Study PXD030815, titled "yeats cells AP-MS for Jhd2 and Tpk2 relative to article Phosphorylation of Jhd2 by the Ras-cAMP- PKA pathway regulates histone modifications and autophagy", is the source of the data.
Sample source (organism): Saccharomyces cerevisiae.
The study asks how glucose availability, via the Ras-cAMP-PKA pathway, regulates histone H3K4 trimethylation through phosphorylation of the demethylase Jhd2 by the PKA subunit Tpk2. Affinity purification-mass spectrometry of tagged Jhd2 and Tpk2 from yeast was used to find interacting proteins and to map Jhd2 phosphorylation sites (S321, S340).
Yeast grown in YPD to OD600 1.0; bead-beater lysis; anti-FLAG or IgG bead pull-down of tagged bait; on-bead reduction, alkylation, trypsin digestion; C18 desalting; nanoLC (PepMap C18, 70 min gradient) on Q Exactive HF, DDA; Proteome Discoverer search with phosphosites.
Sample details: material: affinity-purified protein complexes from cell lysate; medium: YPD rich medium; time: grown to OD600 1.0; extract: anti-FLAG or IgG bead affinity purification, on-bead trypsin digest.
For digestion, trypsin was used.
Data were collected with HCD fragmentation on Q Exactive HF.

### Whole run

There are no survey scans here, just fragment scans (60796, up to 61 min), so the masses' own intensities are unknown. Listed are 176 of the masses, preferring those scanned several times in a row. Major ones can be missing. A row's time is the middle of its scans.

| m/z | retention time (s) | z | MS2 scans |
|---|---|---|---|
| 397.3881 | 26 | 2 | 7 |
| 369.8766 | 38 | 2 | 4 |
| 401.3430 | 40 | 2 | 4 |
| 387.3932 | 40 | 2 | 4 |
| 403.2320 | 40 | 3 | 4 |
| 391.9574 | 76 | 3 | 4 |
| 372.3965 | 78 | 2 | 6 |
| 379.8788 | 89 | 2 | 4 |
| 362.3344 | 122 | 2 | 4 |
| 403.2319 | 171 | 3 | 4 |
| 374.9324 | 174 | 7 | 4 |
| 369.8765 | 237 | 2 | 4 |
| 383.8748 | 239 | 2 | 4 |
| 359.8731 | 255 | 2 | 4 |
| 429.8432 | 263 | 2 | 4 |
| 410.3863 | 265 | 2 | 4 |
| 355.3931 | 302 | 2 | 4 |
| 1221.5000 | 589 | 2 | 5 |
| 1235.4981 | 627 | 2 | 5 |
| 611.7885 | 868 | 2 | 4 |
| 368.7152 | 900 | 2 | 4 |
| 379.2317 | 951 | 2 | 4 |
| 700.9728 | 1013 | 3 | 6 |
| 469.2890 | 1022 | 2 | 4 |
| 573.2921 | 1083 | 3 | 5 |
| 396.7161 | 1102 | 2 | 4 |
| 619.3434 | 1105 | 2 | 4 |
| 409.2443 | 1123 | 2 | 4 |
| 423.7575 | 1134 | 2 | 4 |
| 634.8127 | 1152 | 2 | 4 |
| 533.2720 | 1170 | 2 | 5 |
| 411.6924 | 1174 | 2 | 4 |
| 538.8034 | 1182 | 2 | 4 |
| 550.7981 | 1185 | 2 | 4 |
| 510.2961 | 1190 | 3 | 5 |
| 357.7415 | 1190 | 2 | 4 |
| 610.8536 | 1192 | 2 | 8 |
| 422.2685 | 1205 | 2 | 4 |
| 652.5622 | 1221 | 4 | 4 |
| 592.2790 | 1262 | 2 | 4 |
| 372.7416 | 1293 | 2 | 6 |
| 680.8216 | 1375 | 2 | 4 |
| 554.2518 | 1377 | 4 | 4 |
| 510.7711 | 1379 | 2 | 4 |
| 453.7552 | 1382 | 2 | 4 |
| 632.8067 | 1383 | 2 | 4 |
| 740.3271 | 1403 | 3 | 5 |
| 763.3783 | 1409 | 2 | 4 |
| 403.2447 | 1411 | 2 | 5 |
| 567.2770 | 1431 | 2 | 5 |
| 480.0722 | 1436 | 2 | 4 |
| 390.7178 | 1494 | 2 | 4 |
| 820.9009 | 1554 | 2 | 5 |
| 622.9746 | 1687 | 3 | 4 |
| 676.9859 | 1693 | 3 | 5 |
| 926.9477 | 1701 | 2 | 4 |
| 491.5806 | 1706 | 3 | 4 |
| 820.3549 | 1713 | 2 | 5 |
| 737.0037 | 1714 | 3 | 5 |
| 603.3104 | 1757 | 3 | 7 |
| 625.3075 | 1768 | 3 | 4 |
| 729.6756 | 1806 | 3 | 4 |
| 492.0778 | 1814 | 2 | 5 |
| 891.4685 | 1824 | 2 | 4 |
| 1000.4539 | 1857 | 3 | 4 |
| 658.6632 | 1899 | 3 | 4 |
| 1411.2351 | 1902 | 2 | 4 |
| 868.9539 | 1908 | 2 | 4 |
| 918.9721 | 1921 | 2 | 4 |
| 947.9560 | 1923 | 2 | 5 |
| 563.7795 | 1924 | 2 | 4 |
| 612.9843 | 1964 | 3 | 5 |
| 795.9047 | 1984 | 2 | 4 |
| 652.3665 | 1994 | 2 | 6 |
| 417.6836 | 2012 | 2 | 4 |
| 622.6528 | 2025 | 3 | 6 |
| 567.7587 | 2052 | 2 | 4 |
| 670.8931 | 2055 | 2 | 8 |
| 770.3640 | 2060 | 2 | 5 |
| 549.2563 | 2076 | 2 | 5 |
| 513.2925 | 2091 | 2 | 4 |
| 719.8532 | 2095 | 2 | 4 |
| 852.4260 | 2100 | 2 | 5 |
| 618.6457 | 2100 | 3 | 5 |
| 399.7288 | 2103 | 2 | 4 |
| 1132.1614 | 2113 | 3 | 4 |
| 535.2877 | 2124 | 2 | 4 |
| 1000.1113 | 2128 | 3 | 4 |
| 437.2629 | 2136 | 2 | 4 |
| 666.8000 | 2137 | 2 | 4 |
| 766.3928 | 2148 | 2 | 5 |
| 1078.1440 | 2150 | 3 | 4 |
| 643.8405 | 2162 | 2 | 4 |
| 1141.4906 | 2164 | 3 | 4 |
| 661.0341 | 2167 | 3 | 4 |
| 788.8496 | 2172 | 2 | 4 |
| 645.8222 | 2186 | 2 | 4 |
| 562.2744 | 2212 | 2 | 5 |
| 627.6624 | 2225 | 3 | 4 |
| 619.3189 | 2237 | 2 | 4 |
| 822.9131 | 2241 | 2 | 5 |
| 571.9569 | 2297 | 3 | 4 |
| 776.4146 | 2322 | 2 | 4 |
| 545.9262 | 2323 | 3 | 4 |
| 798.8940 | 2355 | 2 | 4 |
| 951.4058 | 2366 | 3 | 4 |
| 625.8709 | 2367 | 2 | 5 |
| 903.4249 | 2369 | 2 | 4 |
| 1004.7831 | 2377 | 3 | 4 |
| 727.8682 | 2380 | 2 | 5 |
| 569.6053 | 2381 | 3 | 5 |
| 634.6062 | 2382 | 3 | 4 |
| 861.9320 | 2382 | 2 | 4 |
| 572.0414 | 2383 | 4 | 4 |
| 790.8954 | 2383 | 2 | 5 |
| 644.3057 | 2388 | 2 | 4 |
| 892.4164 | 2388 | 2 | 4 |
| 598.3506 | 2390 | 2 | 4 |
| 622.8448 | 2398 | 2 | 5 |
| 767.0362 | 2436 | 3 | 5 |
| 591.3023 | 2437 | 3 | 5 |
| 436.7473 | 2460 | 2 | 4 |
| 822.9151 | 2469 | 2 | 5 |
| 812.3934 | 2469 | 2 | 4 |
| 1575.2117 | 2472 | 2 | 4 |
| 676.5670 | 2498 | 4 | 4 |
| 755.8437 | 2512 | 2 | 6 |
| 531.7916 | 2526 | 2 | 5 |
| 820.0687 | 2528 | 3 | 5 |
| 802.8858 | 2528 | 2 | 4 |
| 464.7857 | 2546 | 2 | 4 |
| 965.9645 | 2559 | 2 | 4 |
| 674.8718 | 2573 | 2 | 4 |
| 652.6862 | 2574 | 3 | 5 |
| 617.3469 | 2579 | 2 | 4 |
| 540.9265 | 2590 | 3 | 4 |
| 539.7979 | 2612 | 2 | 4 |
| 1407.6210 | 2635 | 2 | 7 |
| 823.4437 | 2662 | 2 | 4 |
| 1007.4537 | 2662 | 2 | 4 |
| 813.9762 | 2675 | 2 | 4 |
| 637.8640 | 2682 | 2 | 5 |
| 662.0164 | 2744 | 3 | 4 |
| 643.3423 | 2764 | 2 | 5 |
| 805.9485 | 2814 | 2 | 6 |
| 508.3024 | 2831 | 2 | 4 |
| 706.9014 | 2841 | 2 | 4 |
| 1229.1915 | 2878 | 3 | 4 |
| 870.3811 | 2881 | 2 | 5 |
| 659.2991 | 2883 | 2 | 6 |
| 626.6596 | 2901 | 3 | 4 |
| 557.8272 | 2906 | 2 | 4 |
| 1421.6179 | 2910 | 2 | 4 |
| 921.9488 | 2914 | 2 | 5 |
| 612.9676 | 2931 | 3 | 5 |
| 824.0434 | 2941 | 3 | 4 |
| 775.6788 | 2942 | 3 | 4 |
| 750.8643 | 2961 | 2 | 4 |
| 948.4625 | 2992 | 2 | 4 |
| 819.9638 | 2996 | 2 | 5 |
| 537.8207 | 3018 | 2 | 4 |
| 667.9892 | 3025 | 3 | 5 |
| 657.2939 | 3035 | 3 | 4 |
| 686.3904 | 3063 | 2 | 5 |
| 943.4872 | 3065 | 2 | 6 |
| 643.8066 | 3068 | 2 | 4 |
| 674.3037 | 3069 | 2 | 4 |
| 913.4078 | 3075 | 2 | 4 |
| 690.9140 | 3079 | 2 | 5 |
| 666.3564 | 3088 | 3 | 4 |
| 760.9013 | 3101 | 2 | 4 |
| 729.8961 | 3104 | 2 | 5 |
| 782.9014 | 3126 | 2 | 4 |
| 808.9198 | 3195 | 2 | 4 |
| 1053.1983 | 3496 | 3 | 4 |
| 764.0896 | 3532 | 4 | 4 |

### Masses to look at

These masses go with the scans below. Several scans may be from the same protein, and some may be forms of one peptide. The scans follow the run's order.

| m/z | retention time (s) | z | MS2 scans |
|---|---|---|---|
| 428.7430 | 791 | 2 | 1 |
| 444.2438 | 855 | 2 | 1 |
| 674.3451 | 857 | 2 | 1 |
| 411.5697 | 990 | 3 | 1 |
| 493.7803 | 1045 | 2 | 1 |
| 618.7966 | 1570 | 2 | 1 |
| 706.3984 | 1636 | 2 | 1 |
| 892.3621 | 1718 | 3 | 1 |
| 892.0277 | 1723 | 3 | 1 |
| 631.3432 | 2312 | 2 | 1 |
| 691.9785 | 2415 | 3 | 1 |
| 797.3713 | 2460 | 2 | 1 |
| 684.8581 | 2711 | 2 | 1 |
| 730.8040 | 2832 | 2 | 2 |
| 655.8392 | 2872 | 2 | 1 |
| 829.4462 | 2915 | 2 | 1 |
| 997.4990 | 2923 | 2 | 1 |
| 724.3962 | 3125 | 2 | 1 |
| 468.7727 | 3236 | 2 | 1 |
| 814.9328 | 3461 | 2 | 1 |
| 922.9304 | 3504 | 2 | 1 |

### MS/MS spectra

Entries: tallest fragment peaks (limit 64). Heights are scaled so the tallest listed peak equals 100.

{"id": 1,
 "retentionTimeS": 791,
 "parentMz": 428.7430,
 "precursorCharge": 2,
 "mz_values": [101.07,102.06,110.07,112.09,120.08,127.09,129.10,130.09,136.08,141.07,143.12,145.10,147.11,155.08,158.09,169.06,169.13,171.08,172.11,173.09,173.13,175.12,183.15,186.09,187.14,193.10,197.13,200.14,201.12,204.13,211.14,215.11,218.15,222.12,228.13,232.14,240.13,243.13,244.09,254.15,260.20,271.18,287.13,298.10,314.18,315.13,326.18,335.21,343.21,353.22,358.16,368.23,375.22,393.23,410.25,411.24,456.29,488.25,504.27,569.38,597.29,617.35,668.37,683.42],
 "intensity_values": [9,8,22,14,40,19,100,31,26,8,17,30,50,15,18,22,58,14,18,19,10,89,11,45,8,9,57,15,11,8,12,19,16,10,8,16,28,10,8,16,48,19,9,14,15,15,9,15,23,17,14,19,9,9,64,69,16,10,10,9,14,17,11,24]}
Fragment ions:
147.11  y1
260.20  y2
375.22  y3
504.27  y4
617.35  y5
240.13  b2
353.22  b3
597.29  b5
129.10  y1-H2O
130.09  y1-NH3
222.12  b2-H2O
335.21  b3-H2O
101.07  immonium Q
102.06  immonium E
Match: [Gln->pyro-Glu]-QKLEDLK, strong, 85%; alternatively [Gln->pyro-Glu]-QKIEDLK, very weak, 15%
Leucine and isoleucine cannot be told apart here.
From: Topoisomerase I damage affected protein 11 (TDA11, P38854) (or a close relative)

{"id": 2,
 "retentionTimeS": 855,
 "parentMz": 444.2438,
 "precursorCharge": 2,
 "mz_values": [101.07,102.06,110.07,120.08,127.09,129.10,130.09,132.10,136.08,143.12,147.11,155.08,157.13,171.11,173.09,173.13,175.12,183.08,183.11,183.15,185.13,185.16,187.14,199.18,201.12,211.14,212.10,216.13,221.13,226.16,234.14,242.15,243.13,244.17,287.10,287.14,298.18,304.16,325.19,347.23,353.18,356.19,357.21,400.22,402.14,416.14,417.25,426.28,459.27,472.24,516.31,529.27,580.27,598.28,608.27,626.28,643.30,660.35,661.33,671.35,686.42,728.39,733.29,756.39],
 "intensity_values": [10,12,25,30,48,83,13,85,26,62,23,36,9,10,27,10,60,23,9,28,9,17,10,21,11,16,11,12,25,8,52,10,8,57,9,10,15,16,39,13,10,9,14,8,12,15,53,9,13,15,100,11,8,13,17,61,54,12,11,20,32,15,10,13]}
Fragment ions:
132.10  y1
357.21  b3
472.24  b4
529.27  b5
643.30  b6
756.39  b7
211.14  b2-NH3
626.28  b6-NH3
728.39  a7
102.06  immonium E
Match: KVEDGNIL, very strong, 98%
From: Large ribosomal subunit protein uL23 (RPL25, P04456)

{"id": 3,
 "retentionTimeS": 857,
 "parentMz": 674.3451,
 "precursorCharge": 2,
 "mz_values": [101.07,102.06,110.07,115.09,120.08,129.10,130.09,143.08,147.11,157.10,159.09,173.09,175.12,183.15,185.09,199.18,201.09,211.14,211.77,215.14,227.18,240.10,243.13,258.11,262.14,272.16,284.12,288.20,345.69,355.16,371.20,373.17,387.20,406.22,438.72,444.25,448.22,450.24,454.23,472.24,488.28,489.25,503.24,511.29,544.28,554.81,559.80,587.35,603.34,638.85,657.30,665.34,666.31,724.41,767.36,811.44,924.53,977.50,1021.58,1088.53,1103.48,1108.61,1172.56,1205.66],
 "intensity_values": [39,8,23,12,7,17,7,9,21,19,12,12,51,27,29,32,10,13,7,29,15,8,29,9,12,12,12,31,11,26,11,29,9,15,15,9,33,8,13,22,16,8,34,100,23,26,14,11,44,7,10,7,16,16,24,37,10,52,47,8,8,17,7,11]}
Fragment ions:
147.11  y1
450.24  y4
666.31  y6
767.36  y7
977.50  y9
243.13  b2
371.20  b3
129.10  y1-H2O
130.09  y1-NH3
1088.53  y10-NH3
544.28  y10-H2O(2+)
215.14  a2
665.34  prec-H2O(2+)
101.07  immonium Q
102.06  immonium E
Match: IEQPITSETAMK, very strong, 99%
From: Large ribosomal subunit protein uL23 (RPL25, P04456)

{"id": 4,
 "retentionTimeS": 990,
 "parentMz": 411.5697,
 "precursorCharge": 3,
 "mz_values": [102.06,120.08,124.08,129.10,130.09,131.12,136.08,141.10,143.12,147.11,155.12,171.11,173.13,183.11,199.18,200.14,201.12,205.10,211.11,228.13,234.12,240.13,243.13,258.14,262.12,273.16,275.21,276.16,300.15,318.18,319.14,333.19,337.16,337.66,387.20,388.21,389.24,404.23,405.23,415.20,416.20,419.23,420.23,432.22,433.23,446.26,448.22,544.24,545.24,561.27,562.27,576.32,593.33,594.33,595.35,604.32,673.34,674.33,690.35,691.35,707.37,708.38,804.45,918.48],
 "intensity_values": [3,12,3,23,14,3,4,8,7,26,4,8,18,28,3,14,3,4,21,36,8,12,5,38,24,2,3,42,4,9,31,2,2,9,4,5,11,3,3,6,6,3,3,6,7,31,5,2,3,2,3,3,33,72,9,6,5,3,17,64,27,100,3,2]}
Fragment ions:
147.11  y1
276.16  y2
389.24  y3
243.13  b2
129.10  y1-H2O
130.09  y1-NH3
258.14  y2-H2O
102.06  a1
405.23  prec-H2O(3+)
Match: EILTTRELEK via the M+1 peak, very weak, 25%; alternatively none of these, moderate, 75%

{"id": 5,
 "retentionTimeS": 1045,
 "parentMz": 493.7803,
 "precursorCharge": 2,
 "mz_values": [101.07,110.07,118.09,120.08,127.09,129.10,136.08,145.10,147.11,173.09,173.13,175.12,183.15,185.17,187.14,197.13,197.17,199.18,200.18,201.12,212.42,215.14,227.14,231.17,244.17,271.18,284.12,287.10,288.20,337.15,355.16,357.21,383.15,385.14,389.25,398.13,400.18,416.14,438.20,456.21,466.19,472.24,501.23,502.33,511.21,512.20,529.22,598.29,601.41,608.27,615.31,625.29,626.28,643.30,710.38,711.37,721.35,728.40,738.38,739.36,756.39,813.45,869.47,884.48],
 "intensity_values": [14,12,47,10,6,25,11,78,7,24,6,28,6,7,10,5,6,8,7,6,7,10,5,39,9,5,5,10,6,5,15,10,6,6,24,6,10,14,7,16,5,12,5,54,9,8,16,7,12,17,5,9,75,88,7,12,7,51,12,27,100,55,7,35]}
Compared with scan 2, this peptide measures about 99.07 Da heavier. Recurring here: scan 2's b3, b4, b6 and b7. Shifted by that mass: that scan's y1 to 231.17 (y2 here).
Fragment ions:
118.09  y1
231.17  y2
357.21  b3
472.24  b4
643.30  b6
756.39  b7
869.47  b8
625.29  b6-H2O
626.28  b6-NH3
738.38  b7-H2O
739.36  b7-NH3
200.18  a2
615.31  a6
728.40  a7
287.10  int(DGN)
400.18  int(DGNI)
416.14  int(EDGN)
Match: KVEDGNILV, very strong, 99%
From: Large ribosomal subunit protein uL23 (RPL25, P04456)

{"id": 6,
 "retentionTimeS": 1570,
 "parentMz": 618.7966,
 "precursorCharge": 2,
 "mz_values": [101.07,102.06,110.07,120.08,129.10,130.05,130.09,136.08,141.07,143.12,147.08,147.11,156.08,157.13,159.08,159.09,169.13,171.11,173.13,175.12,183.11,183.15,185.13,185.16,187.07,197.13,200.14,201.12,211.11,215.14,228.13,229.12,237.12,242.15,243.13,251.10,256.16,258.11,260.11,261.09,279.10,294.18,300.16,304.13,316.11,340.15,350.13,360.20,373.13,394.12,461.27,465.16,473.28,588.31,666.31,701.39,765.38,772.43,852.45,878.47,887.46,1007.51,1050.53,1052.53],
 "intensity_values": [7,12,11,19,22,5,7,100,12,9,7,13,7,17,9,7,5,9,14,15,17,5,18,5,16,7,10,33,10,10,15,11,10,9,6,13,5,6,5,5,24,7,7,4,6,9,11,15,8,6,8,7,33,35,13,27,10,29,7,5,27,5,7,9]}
Fragment ions:
175.12  y1
360.20  y3
473.28  y4
588.31  y5
701.39  y6
772.43  y7
887.46  y8
1050.53  y9
187.07  b2
350.13  b3
465.16  b4
159.08  a2
300.16  int(DAL)
394.12  int(DYD)
136.08  immonium Y
Match: ADYDALDIANR, very strong, 99%
From: Large ribosomal subunit protein uL23 (RPL25, P04456)

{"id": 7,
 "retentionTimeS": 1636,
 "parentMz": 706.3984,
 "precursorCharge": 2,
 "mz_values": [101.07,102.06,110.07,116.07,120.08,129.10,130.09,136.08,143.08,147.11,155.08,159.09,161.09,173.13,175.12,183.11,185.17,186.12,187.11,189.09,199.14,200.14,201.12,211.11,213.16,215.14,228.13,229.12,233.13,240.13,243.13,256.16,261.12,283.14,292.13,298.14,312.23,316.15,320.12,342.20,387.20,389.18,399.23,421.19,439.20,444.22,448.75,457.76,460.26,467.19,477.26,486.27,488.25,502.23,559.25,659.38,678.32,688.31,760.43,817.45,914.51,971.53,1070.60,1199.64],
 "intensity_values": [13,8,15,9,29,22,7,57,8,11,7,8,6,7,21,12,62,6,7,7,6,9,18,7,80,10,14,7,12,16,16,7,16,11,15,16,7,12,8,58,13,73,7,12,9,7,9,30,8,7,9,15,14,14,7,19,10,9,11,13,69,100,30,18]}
Fragment ions:
175.12  y1
659.38  y6
760.43  y7
817.45  y8
914.51  y9
457.76  y9(2+)
971.53  y10
486.27  y10(2+)
1070.60  y11
1199.64  y12
213.16  b2
342.20  b3
448.75  y9-H2O(2+)
477.26  y10-H2O(2+)
185.17  a2
155.08  int(GP)
173.13  int(TV-CO)
183.11  int(TV-H2O)
200.14  int(NL-CO)
201.12  int(TV)
211.11  int(EV-H2O)
215.14  int(LT)
228.13  int(NL)
229.12  int(EV)
243.13  int(LE)
102.06  immonium E
Match: VLEVGPGTGNLTVR, very strong, 99%
From: Dimethyladenosine transferase (DIM1, P41819)

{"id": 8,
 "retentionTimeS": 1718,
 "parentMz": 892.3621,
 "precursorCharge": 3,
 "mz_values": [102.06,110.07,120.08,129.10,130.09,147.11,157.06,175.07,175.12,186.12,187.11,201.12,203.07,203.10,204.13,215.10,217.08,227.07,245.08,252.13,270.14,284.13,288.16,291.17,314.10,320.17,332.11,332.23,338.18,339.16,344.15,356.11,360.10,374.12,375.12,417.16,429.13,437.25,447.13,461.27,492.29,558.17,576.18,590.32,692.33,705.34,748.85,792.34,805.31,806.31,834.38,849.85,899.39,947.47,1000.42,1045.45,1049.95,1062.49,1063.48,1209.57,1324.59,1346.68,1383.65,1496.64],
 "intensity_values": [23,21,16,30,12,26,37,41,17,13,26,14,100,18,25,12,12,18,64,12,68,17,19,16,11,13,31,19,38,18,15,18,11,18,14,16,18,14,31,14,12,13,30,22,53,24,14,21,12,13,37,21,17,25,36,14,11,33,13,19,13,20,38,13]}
Fragment ions:
147.11  y1
332.23  y3
461.27  y4
590.32  y5
705.34  y6
834.38  y7
947.47  y8
1062.49  y9
1209.57  y10
1324.59  y11
1496.64  y13
792.34  y14(2+)
849.85  y15(2+)
899.39  y16(2+)
1000.42  y18(2+)
1049.95  y19(2+)
203.07  b2
332.11  b3
447.13  b4
576.18  b5
129.10  y1-H2O
130.09  y1-NH3
314.10  b3-H2O
429.13  b4-H2O
558.17  b5-H2O
175.07  a2
186.12  int(GK)
187.11  int(VS)
215.10  int(DV)
217.08  int(DE-CO)
227.07  int(DE-H2O)
245.08  int(DE)
344.15  int(DEV)
356.11  int(EDE-H2O)
374.12  int(EDE)
375.12  int(DSGD)
417.16  int(SDVD)
102.06  immonium E
120.08  immonium F
Match: SDEDEVSDVDSGDDFDIEDEEGKK via the M+1 peak, very strong, 99%
From: U3 small nucleolar RNA-associated protein 25 (UTP25, P40498)

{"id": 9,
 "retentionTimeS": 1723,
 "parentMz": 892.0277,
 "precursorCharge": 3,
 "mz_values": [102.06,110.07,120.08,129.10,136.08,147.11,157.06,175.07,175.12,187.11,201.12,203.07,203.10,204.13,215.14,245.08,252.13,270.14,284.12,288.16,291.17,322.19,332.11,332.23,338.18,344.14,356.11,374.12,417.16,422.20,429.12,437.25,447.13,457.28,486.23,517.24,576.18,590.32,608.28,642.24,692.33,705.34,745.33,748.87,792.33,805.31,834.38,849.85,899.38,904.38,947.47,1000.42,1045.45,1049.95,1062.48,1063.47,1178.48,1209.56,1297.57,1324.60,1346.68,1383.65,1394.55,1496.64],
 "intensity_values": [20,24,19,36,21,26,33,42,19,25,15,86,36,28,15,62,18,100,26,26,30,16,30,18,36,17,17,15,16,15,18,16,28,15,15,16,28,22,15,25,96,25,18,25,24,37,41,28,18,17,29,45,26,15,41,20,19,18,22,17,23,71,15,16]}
Fragment ions:
147.11  y1
332.23  y3
590.32  y5
705.34  y6
834.38  y7
947.47  y8
1209.56  y10
1324.60  y11
1496.64  y13
792.33  y14(2+)
849.85  y15(2+)
899.38  y16(2+)
1000.42  y18(2+)
1049.95  y19(2+)
203.07  b2
332.11  b3
447.13  b4
576.18  b5
129.10  y1-H2O
429.12  b4-H2O
175.07  a2
344.14  int(DEV)
356.11  int(EDE-H2O)
374.12  int(EDE)
417.16  int(SDVD)
102.06  immonium E
120.08  immonium F
Match: SDEDEVSDVDSGDDFDIEDEEGKK, very strong, 99%
From: U3 small nucleolar RNA-associated protein 25 (UTP25, P40498)

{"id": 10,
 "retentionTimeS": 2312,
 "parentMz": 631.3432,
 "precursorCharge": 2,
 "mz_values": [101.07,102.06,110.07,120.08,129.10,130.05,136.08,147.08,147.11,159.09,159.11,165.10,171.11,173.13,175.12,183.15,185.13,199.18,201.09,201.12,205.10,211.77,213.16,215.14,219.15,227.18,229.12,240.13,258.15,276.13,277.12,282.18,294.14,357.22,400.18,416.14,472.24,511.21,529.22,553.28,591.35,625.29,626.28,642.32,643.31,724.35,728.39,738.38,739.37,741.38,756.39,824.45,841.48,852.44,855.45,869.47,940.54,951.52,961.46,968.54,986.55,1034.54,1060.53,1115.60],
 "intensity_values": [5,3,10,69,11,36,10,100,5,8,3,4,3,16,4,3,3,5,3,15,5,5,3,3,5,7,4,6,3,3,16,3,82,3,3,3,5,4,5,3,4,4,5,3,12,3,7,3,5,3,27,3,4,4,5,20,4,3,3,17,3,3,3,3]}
Relative to scan 5, this peptide measures about 275.13 Da heavier. Recurring here: scan 5's b3, b4, b6, b7 and b8.
Fragment ions:
147.08  y1
294.14  y2
357.22  b3
472.24  b4
643.31  b6
756.39  b7
869.47  b8
968.54  b9
1115.60  b10
130.05  y1-NH3
276.13  y2-H2O
277.12  y2-NH3
626.28  b6-NH3
738.38  b7-H2O
739.37  b7-NH3
852.44  b8-NH3
951.52  b9-NH3
728.39  a7
841.48  a8
940.54  a9
199.18  int(IL-CO)
201.12  int(VE-CO)
213.16  int(LV)
227.18  int(IL)
229.12  int(VE)
400.18  int(DGNI)
416.14  int(EDGN)
101.07  immonium Q
102.06  immonium E
120.08  immonium F
Match: KVEDGNILVFQ, very strong, 98%
From: Large ribosomal subunit protein uL23 (RPL25, P04456)

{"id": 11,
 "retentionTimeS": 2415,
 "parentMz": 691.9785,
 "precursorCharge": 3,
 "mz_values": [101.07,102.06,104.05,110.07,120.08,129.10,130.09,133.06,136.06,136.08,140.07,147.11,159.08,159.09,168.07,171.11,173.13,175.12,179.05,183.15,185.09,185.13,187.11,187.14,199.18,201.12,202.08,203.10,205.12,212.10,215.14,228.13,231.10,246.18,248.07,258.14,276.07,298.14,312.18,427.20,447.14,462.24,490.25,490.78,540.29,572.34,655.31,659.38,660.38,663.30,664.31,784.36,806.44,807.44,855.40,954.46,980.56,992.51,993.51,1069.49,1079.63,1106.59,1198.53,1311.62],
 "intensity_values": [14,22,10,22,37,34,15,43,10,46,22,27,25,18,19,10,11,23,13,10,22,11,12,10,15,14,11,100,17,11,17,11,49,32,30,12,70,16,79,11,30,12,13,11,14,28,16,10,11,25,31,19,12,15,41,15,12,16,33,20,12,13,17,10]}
Fragment ions:
175.12  y1
312.18  y2
540.29  y4
655.31  y5
784.36  y6
855.40  y7
954.46  y8
1069.49  y9
1198.53  y10
1311.62  y11
231.10  b2
203.10  a2
202.08  int(GGS)
102.06  immonium E
110.07  immonium H
Match: TEGGSTETLEDVAEDIDHR, very strong, 99%
From: U3 small nucleolar RNA-associated protein 25 (UTP25, P40498)

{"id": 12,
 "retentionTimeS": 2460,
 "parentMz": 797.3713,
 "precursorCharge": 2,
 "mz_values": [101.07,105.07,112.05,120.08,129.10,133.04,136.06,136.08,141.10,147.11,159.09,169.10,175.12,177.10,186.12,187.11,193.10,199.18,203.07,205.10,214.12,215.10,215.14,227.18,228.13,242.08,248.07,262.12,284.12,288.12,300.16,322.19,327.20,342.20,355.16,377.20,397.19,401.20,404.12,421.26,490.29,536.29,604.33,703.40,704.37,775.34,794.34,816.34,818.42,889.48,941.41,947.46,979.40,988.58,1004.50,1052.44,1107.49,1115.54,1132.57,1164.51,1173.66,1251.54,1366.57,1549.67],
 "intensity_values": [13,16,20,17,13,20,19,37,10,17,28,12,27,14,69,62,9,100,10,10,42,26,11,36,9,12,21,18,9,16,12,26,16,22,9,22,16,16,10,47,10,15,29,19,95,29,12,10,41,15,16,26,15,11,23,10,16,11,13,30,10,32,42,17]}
Fragment ions:
147.11  y1
377.20  y3
490.29  y4
604.33  y5
703.40  y6
889.48  y7
1004.50  y8
1132.57  y9
215.10  b2
129.10  y1-H2O
1115.54  y9-NH3
284.12  b3-H2O
187.11  a2
101.07  immonium Q
133.04  immonium C(cam)
159.09  immonium W
Match: DVSC[Carbamidomethyl]QDWVNLTEK, strong, 90%
From: Trehalose-phosphatase (TPS2, P31688)
Further peaks fit a co-eluting peptide: LLDSGC[Carbamidomethyl]ENPADVFR, charge 2, m/z 796.88; its peaks: y1 175.12, b2 227.18, y2 322.19, b3 342.20, y3 421.26, y4 536.29, y6 704.37, y7 818.42, y8 947.46, y9 1107.49, y10 1164.51, y11 1251.54, y12 1366.57

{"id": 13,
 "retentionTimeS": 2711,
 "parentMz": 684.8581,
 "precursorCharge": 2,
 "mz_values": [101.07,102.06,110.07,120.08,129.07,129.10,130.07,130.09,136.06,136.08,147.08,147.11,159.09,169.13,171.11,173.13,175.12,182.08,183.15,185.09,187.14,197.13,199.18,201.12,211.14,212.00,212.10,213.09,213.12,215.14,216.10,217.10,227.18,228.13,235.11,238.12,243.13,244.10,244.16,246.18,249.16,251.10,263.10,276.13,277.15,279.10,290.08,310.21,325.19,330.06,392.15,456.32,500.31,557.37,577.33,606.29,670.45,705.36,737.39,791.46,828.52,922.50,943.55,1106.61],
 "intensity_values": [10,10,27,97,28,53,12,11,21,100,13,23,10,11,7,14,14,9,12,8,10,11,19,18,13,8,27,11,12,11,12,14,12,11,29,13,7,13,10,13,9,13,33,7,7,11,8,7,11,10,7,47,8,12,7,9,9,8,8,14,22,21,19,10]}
Fragment ions:
147.11  y1
246.18  y2
456.32  y4
557.37  y5
670.45  y6
828.52  y8
943.55  y9
1106.61  y10
263.10  b2
129.10  y1-H2O
130.09  y1-NH3
235.11  a2
310.21  int(PIV)
120.08  immonium F
136.08  immonium Y
Match: FDYDGTLTPIVK, very strong, 99%
From: Trehalose-phosphatase (TPS2, P31688)

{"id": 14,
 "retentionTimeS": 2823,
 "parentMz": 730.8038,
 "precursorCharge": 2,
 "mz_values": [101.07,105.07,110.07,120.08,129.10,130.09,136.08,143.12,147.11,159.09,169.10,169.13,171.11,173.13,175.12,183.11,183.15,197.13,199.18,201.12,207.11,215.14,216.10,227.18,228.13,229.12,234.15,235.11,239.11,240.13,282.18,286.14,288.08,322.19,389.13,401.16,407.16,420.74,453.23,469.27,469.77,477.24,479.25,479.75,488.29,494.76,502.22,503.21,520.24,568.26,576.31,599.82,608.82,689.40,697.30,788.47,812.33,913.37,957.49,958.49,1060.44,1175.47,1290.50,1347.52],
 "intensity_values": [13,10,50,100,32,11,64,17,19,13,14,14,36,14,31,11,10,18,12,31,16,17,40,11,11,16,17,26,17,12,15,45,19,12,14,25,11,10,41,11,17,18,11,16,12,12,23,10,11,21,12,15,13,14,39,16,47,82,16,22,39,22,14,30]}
Fragment ions:
175.12  y1
322.19  y2
453.23  y3
568.26  y4
697.30  y5
812.33  y6
913.37  y7
1060.44  y8
1175.47  y9
1290.50  y10
1347.52  y11
171.11  b2
286.14  b3
401.16  b4
143.12  a2
288.08  int(GDD)
120.08  immonium F
Match: LGDDFTDEDMFR, very strong, 99%
From: Trehalose-phosphatase (TPS2, P31688)

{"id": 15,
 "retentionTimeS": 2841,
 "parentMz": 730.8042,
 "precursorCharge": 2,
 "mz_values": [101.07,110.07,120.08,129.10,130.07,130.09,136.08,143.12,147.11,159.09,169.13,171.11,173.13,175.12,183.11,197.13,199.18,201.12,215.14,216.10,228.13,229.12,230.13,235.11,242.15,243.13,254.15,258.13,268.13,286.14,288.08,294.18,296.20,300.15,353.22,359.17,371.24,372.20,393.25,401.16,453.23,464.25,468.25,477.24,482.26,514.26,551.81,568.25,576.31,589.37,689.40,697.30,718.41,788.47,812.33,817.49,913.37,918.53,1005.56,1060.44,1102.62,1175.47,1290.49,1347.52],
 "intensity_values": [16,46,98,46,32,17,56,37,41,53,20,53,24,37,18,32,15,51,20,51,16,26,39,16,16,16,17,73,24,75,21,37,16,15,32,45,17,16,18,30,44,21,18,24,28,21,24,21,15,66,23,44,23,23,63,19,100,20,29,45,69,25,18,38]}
Same precursor as scan 14 and at about the same time. Shared peaks include that scan's y4, y5, y6, y7, y8, y9, y10 and y11.
Fragment ions:
175.12  y1
453.23  y3
568.25  y4
697.30  y5
812.33  y6
913.37  y7
1060.44  y8
1175.47  y9
1290.49  y10
1347.52  y11
171.11  b2
286.14  b3
401.16  b4
268.13  b3-H2O
143.12  a2
288.08  int(GDD)
120.08  immonium F
Match: LGDDFTDEDMFR, very strong, 99%
From: Trehalose-phosphatase (TPS2, P31688)

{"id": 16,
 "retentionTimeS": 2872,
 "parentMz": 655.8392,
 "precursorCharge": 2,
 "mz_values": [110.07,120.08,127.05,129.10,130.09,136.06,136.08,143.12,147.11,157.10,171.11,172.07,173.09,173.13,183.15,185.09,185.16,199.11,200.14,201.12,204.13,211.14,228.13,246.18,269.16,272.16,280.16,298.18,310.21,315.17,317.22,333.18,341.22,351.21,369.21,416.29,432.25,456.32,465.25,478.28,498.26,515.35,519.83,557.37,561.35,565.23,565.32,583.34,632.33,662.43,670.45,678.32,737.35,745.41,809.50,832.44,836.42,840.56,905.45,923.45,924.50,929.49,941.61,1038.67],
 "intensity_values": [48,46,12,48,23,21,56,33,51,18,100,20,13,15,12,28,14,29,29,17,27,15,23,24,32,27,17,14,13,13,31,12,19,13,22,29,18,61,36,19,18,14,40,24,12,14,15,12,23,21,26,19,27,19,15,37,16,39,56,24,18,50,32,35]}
Fragment ions:
147.11  y1
317.22  y3
416.29  y4
515.35  y5
662.43  y6
809.50  y7
172.07  b2
129.10  y1-H2O
130.09  y1-NH3
120.08  immonium F
Match: GNTNDFFVVGLK, very strong, 99%
From: U3 small nucleolar RNA-associated protein 25 (UTP25, P40498)

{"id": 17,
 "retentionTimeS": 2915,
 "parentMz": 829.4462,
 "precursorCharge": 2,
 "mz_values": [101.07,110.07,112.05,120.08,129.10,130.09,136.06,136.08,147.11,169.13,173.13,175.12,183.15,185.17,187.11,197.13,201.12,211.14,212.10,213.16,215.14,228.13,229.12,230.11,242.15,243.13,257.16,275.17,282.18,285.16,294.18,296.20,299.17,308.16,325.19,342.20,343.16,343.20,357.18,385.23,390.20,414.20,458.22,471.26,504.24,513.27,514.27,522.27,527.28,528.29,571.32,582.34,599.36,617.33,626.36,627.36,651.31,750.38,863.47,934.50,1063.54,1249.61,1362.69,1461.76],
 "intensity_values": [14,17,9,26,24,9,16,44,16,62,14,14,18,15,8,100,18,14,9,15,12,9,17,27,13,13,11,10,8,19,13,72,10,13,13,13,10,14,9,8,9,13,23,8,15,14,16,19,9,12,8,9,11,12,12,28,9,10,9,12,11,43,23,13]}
Fragment ions:
175.12  y1
522.27  y4
651.31  y5
750.38  y6
863.47  y7
934.50  y8
1063.54  y9
1249.61  y11
1362.69  y12
1461.76  y13
197.13  b2
296.20  b3
169.13  a2
342.20  int(LVE)
136.08  immonium Y
Match: PVVIGEEALVESPYR, very strong, 99%
From: U3 small nucleolar RNA-associated protein 25 (UTP25, P40498)

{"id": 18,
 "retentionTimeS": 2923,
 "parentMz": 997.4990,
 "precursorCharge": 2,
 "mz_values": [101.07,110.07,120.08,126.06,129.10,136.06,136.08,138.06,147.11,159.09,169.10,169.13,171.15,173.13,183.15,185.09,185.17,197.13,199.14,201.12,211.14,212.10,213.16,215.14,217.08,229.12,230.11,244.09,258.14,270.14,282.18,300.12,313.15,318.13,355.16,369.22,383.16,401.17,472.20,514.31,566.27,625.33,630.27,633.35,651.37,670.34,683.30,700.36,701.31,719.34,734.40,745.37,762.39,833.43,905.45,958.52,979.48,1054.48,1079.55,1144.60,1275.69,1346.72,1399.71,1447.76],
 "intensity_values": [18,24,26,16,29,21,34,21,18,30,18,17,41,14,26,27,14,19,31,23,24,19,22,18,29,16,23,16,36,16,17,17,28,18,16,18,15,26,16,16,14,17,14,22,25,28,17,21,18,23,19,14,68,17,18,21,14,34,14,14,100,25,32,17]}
Fragment ions:
514.31  y4
651.37  y5
1079.55  y9
1275.69  y11
1346.72  y12
1447.76  y13
217.08  b2
318.13  b3
300.12  b3-H2O
401.17  b4-H2O
630.27  b6-H2O
701.31  b7-H2O
270.14  int(TAP)
625.33  int(PVTNNV)
101.07  immonium Q
110.07  immonium H
159.09  immonium W
Match: TDTTQTAPVTNNVHPVWL, strong, 90%
From: Trehalose-phosphatase (TPS2, P31688)

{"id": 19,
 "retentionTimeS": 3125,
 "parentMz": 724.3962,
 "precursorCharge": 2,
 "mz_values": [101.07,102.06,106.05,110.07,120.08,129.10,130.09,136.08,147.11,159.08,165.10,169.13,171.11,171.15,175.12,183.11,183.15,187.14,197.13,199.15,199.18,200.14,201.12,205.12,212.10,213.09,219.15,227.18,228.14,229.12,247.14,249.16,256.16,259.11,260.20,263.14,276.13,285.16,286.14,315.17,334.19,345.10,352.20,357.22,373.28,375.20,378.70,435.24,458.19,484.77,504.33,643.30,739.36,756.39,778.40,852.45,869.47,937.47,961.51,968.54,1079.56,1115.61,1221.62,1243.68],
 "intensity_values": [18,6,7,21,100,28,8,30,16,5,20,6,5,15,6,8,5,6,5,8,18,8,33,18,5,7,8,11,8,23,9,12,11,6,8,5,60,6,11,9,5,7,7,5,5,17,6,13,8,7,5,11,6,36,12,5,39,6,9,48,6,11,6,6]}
Compared with scan 10, the neutral mass is about 186.11 Da heavier. Recurring here: scan 10's b3, b6, b7, b8, b9 and b10.
Fragment ions:
106.05  y1
205.12  y2
357.22  b3
643.30  b6
756.39  b7
378.70  b7(2+)
869.47  b8
435.24  b8(2+)
968.54  b9
484.77  b9(2+)
1115.61  b10
315.17  y3-H2O
739.36  b7-NH3
852.45  b8-NH3
285.16  int(GNI)
375.20  int(VFQ)
101.07  immonium Q
102.06  immonium E
120.08  immonium F
Match: KVEDGNILVFQVS, very strong, 99%
From: Large ribosomal subunit protein uL23 (RPL25, P04456)

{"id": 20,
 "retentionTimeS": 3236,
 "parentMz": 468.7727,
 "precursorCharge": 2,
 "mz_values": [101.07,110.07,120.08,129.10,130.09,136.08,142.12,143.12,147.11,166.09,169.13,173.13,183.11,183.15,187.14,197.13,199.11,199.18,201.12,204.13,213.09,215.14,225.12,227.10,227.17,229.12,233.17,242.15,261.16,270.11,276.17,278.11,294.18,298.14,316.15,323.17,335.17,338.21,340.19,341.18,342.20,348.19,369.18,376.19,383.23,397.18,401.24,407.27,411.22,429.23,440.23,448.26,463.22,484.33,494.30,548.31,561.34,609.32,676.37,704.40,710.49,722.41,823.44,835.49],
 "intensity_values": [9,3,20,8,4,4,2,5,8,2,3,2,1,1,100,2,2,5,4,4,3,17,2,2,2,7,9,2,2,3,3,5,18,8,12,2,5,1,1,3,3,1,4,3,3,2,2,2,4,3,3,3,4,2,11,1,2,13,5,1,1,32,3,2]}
Fragment ions:
147.11  y1
294.18  y2
407.27  y3
494.30  y4
609.32  y5
722.41  y6
835.49  y7
215.14  b2
129.10  y1-H2O
130.09  y1-NH3
276.17  y2-H2O
704.40  y6-H2O
197.13  b2-H2O
187.14  a2
173.13  int(SL-CO)
183.11  int(SL-H2O)
199.18  int(LI-CO)
201.12  int(SL)
227.17  int(LI)
229.12  int(ID)
233.17  int(LF-CO)
261.16  int(LF)
298.14  int(IDS-H2O)
316.15  int(IDS)
342.20  int(LID)
348.19  int(SLF)
429.23  int(LIDS)
463.22  int(DSLF)
120.08  immonium F
Match: TLIDSLFK, very strong, 99%
From: Pre-rRNA-processing protein RIX1 (RIX1, P38883)

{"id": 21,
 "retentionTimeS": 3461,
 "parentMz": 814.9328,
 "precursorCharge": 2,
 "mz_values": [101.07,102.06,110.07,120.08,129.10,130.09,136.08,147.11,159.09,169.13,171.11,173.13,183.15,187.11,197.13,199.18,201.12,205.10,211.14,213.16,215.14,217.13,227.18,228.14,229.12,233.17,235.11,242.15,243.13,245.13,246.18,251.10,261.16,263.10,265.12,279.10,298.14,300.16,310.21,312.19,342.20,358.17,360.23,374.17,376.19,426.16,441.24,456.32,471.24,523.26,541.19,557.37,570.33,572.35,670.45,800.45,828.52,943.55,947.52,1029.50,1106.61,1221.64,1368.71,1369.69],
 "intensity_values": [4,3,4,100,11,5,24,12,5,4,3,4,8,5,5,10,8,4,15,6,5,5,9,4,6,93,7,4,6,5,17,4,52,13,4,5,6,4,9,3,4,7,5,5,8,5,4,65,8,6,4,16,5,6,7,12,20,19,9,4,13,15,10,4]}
Against scan 13, the neutral mass is about 260.15 Da heavier. The peaks in common include that scan's y1, y2, y4, y5, y6, y8, y9 and y10. Shifted by that mass: scan 13's b2 to 523.26 (b4 here).
Fragment ions:
147.11  y1
246.18  y2
456.32  y4
557.37  y5
670.45  y6
828.52  y8
943.55  y9
1106.61  y10
1221.64  y11
1368.71  y12
261.16  b2
523.26  b4
129.10  y1-H2O
130.09  y1-NH3
233.17  a2
183.15  int(PI-CO)
197.13  int(TL-H2O)
211.14  int(PI)
213.16  int(IV)
215.14  int(TL)
235.11  int(FD-CO)
251.10  int(DY-CO)
263.10  int(FD)
279.10  int(DY)
310.21  int(PIV)
312.19  int(LTP)
376.19  int(LFD)
541.19  int(FDYD)
120.08  immonium F
136.08  immonium Y
Match: FLFDYDGTLTPIVK, very strong, 99%
From: Trehalose-phosphatase (TPS2, P31688)

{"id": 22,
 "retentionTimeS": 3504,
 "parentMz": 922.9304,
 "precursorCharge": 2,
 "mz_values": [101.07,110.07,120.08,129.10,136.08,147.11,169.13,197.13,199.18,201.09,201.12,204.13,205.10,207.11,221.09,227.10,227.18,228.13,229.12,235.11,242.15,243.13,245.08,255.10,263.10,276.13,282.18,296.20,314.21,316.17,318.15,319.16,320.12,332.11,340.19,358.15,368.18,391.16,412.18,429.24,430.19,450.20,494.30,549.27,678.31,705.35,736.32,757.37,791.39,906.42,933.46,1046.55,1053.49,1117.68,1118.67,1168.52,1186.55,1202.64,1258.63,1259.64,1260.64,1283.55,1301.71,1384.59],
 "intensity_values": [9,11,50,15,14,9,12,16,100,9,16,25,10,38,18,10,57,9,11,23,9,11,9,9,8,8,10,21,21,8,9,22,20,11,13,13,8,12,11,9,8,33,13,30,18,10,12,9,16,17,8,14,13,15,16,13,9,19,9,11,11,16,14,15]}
Fragment ions:
147.11  y1
204.13  y2
319.16  y3
450.20  y4
549.27  y5
678.31  y6
791.39  y7
906.42  y8
1053.49  y9
1168.52  y10
1283.55  y11
1384.59  y12
227.18  b2
314.21  b3
129.10  y1-H2O
296.20  b3-H2O
199.18  a2
201.12  int(LS)
207.11  int(SF-CO)
229.12  int(DL)
235.11  int(SF)
243.13  int(LE)
263.10  int(DF)
332.11  int(TDD)
120.08  immonium F
Match: LLSFTDDFDLEVMDGK, very strong, 99%
From: Trehalose-phosphatase (TPS2, P31688)

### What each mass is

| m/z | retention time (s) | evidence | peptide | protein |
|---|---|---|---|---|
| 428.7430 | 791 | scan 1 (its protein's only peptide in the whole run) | [Gln->pyro-Glu]-QKLEDLK | TDA11 (or a close relative) (rests on one peptide) |
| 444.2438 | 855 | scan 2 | KVEDGNIL | RPL25 |
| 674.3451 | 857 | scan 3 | IEQPITSETAMK | RPL25 |
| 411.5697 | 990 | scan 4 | EILTTRELEK via the M+1 peak (only a guess) | - |
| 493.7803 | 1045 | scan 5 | KVEDGNILV | RPL25 |
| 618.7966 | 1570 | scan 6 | ADYDALDIANR | RPL25 |
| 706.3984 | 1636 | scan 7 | VLEVGPGTGNLTVR | DIM1 |
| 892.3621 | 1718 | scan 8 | SDEDEVSDVDSGDDFDIEDEEGKK via the M+1 peak | UTP25 |
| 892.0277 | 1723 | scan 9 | SDEDEVSDVDSGDDFDIEDEEGKK | UTP25 |
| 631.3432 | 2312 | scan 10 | KVEDGNILVFQ | RPL25 |
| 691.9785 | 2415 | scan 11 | TEGGSTETLEDVAEDIDHR | UTP25 |
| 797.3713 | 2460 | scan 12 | DVSC[Carbamidomethyl]QDWVNLTEK | TPS2 |
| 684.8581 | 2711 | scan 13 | FDYDGTLTPIVK | TPS2 |
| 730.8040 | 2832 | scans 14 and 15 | LGDDFTDEDMFR | TPS2 |
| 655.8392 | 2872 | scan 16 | GNTNDFFVVGLK | UTP25 |
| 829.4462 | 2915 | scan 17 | PVVIGEEALVESPYR | UTP25 |
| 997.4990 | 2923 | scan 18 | TDTTQTAPVTNNVHPVWL | TPS2 |
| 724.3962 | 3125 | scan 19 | KVEDGNILVFQVS | RPL25 |
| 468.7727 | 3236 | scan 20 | TLIDSLFK | RIX1 |
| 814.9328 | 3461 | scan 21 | FLFDYDGTLTPIVK | TPS2 |
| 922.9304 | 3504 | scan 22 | LLSFTDDFDLEVMDGK | TPS2 |

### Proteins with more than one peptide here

- Scans 2, 3, 5, 6, 10 and 19: 6 peptides of Large ribosomal subunit protein uL23 (RPL25, P04456). These scans cover residues 63-87 and 128-138 of its 142 residues.
- Scans 8, 9, 11, 16 and 17: 4 peptides of U3 small nucleolar RNA-associated protein 25 (UTP25, P40498). These scans cover residues 34-76, 206-220 and 378-389 of its 721 residues.
- Scans 12, 13, 14, 15, 18, 21 and 22: 6 peptides of Trehalose-phosphatase (TPS2, P31688). These scans cover residues 122-139, 574-587, 647-659, 714-729 and 779-790 of its 896 residues.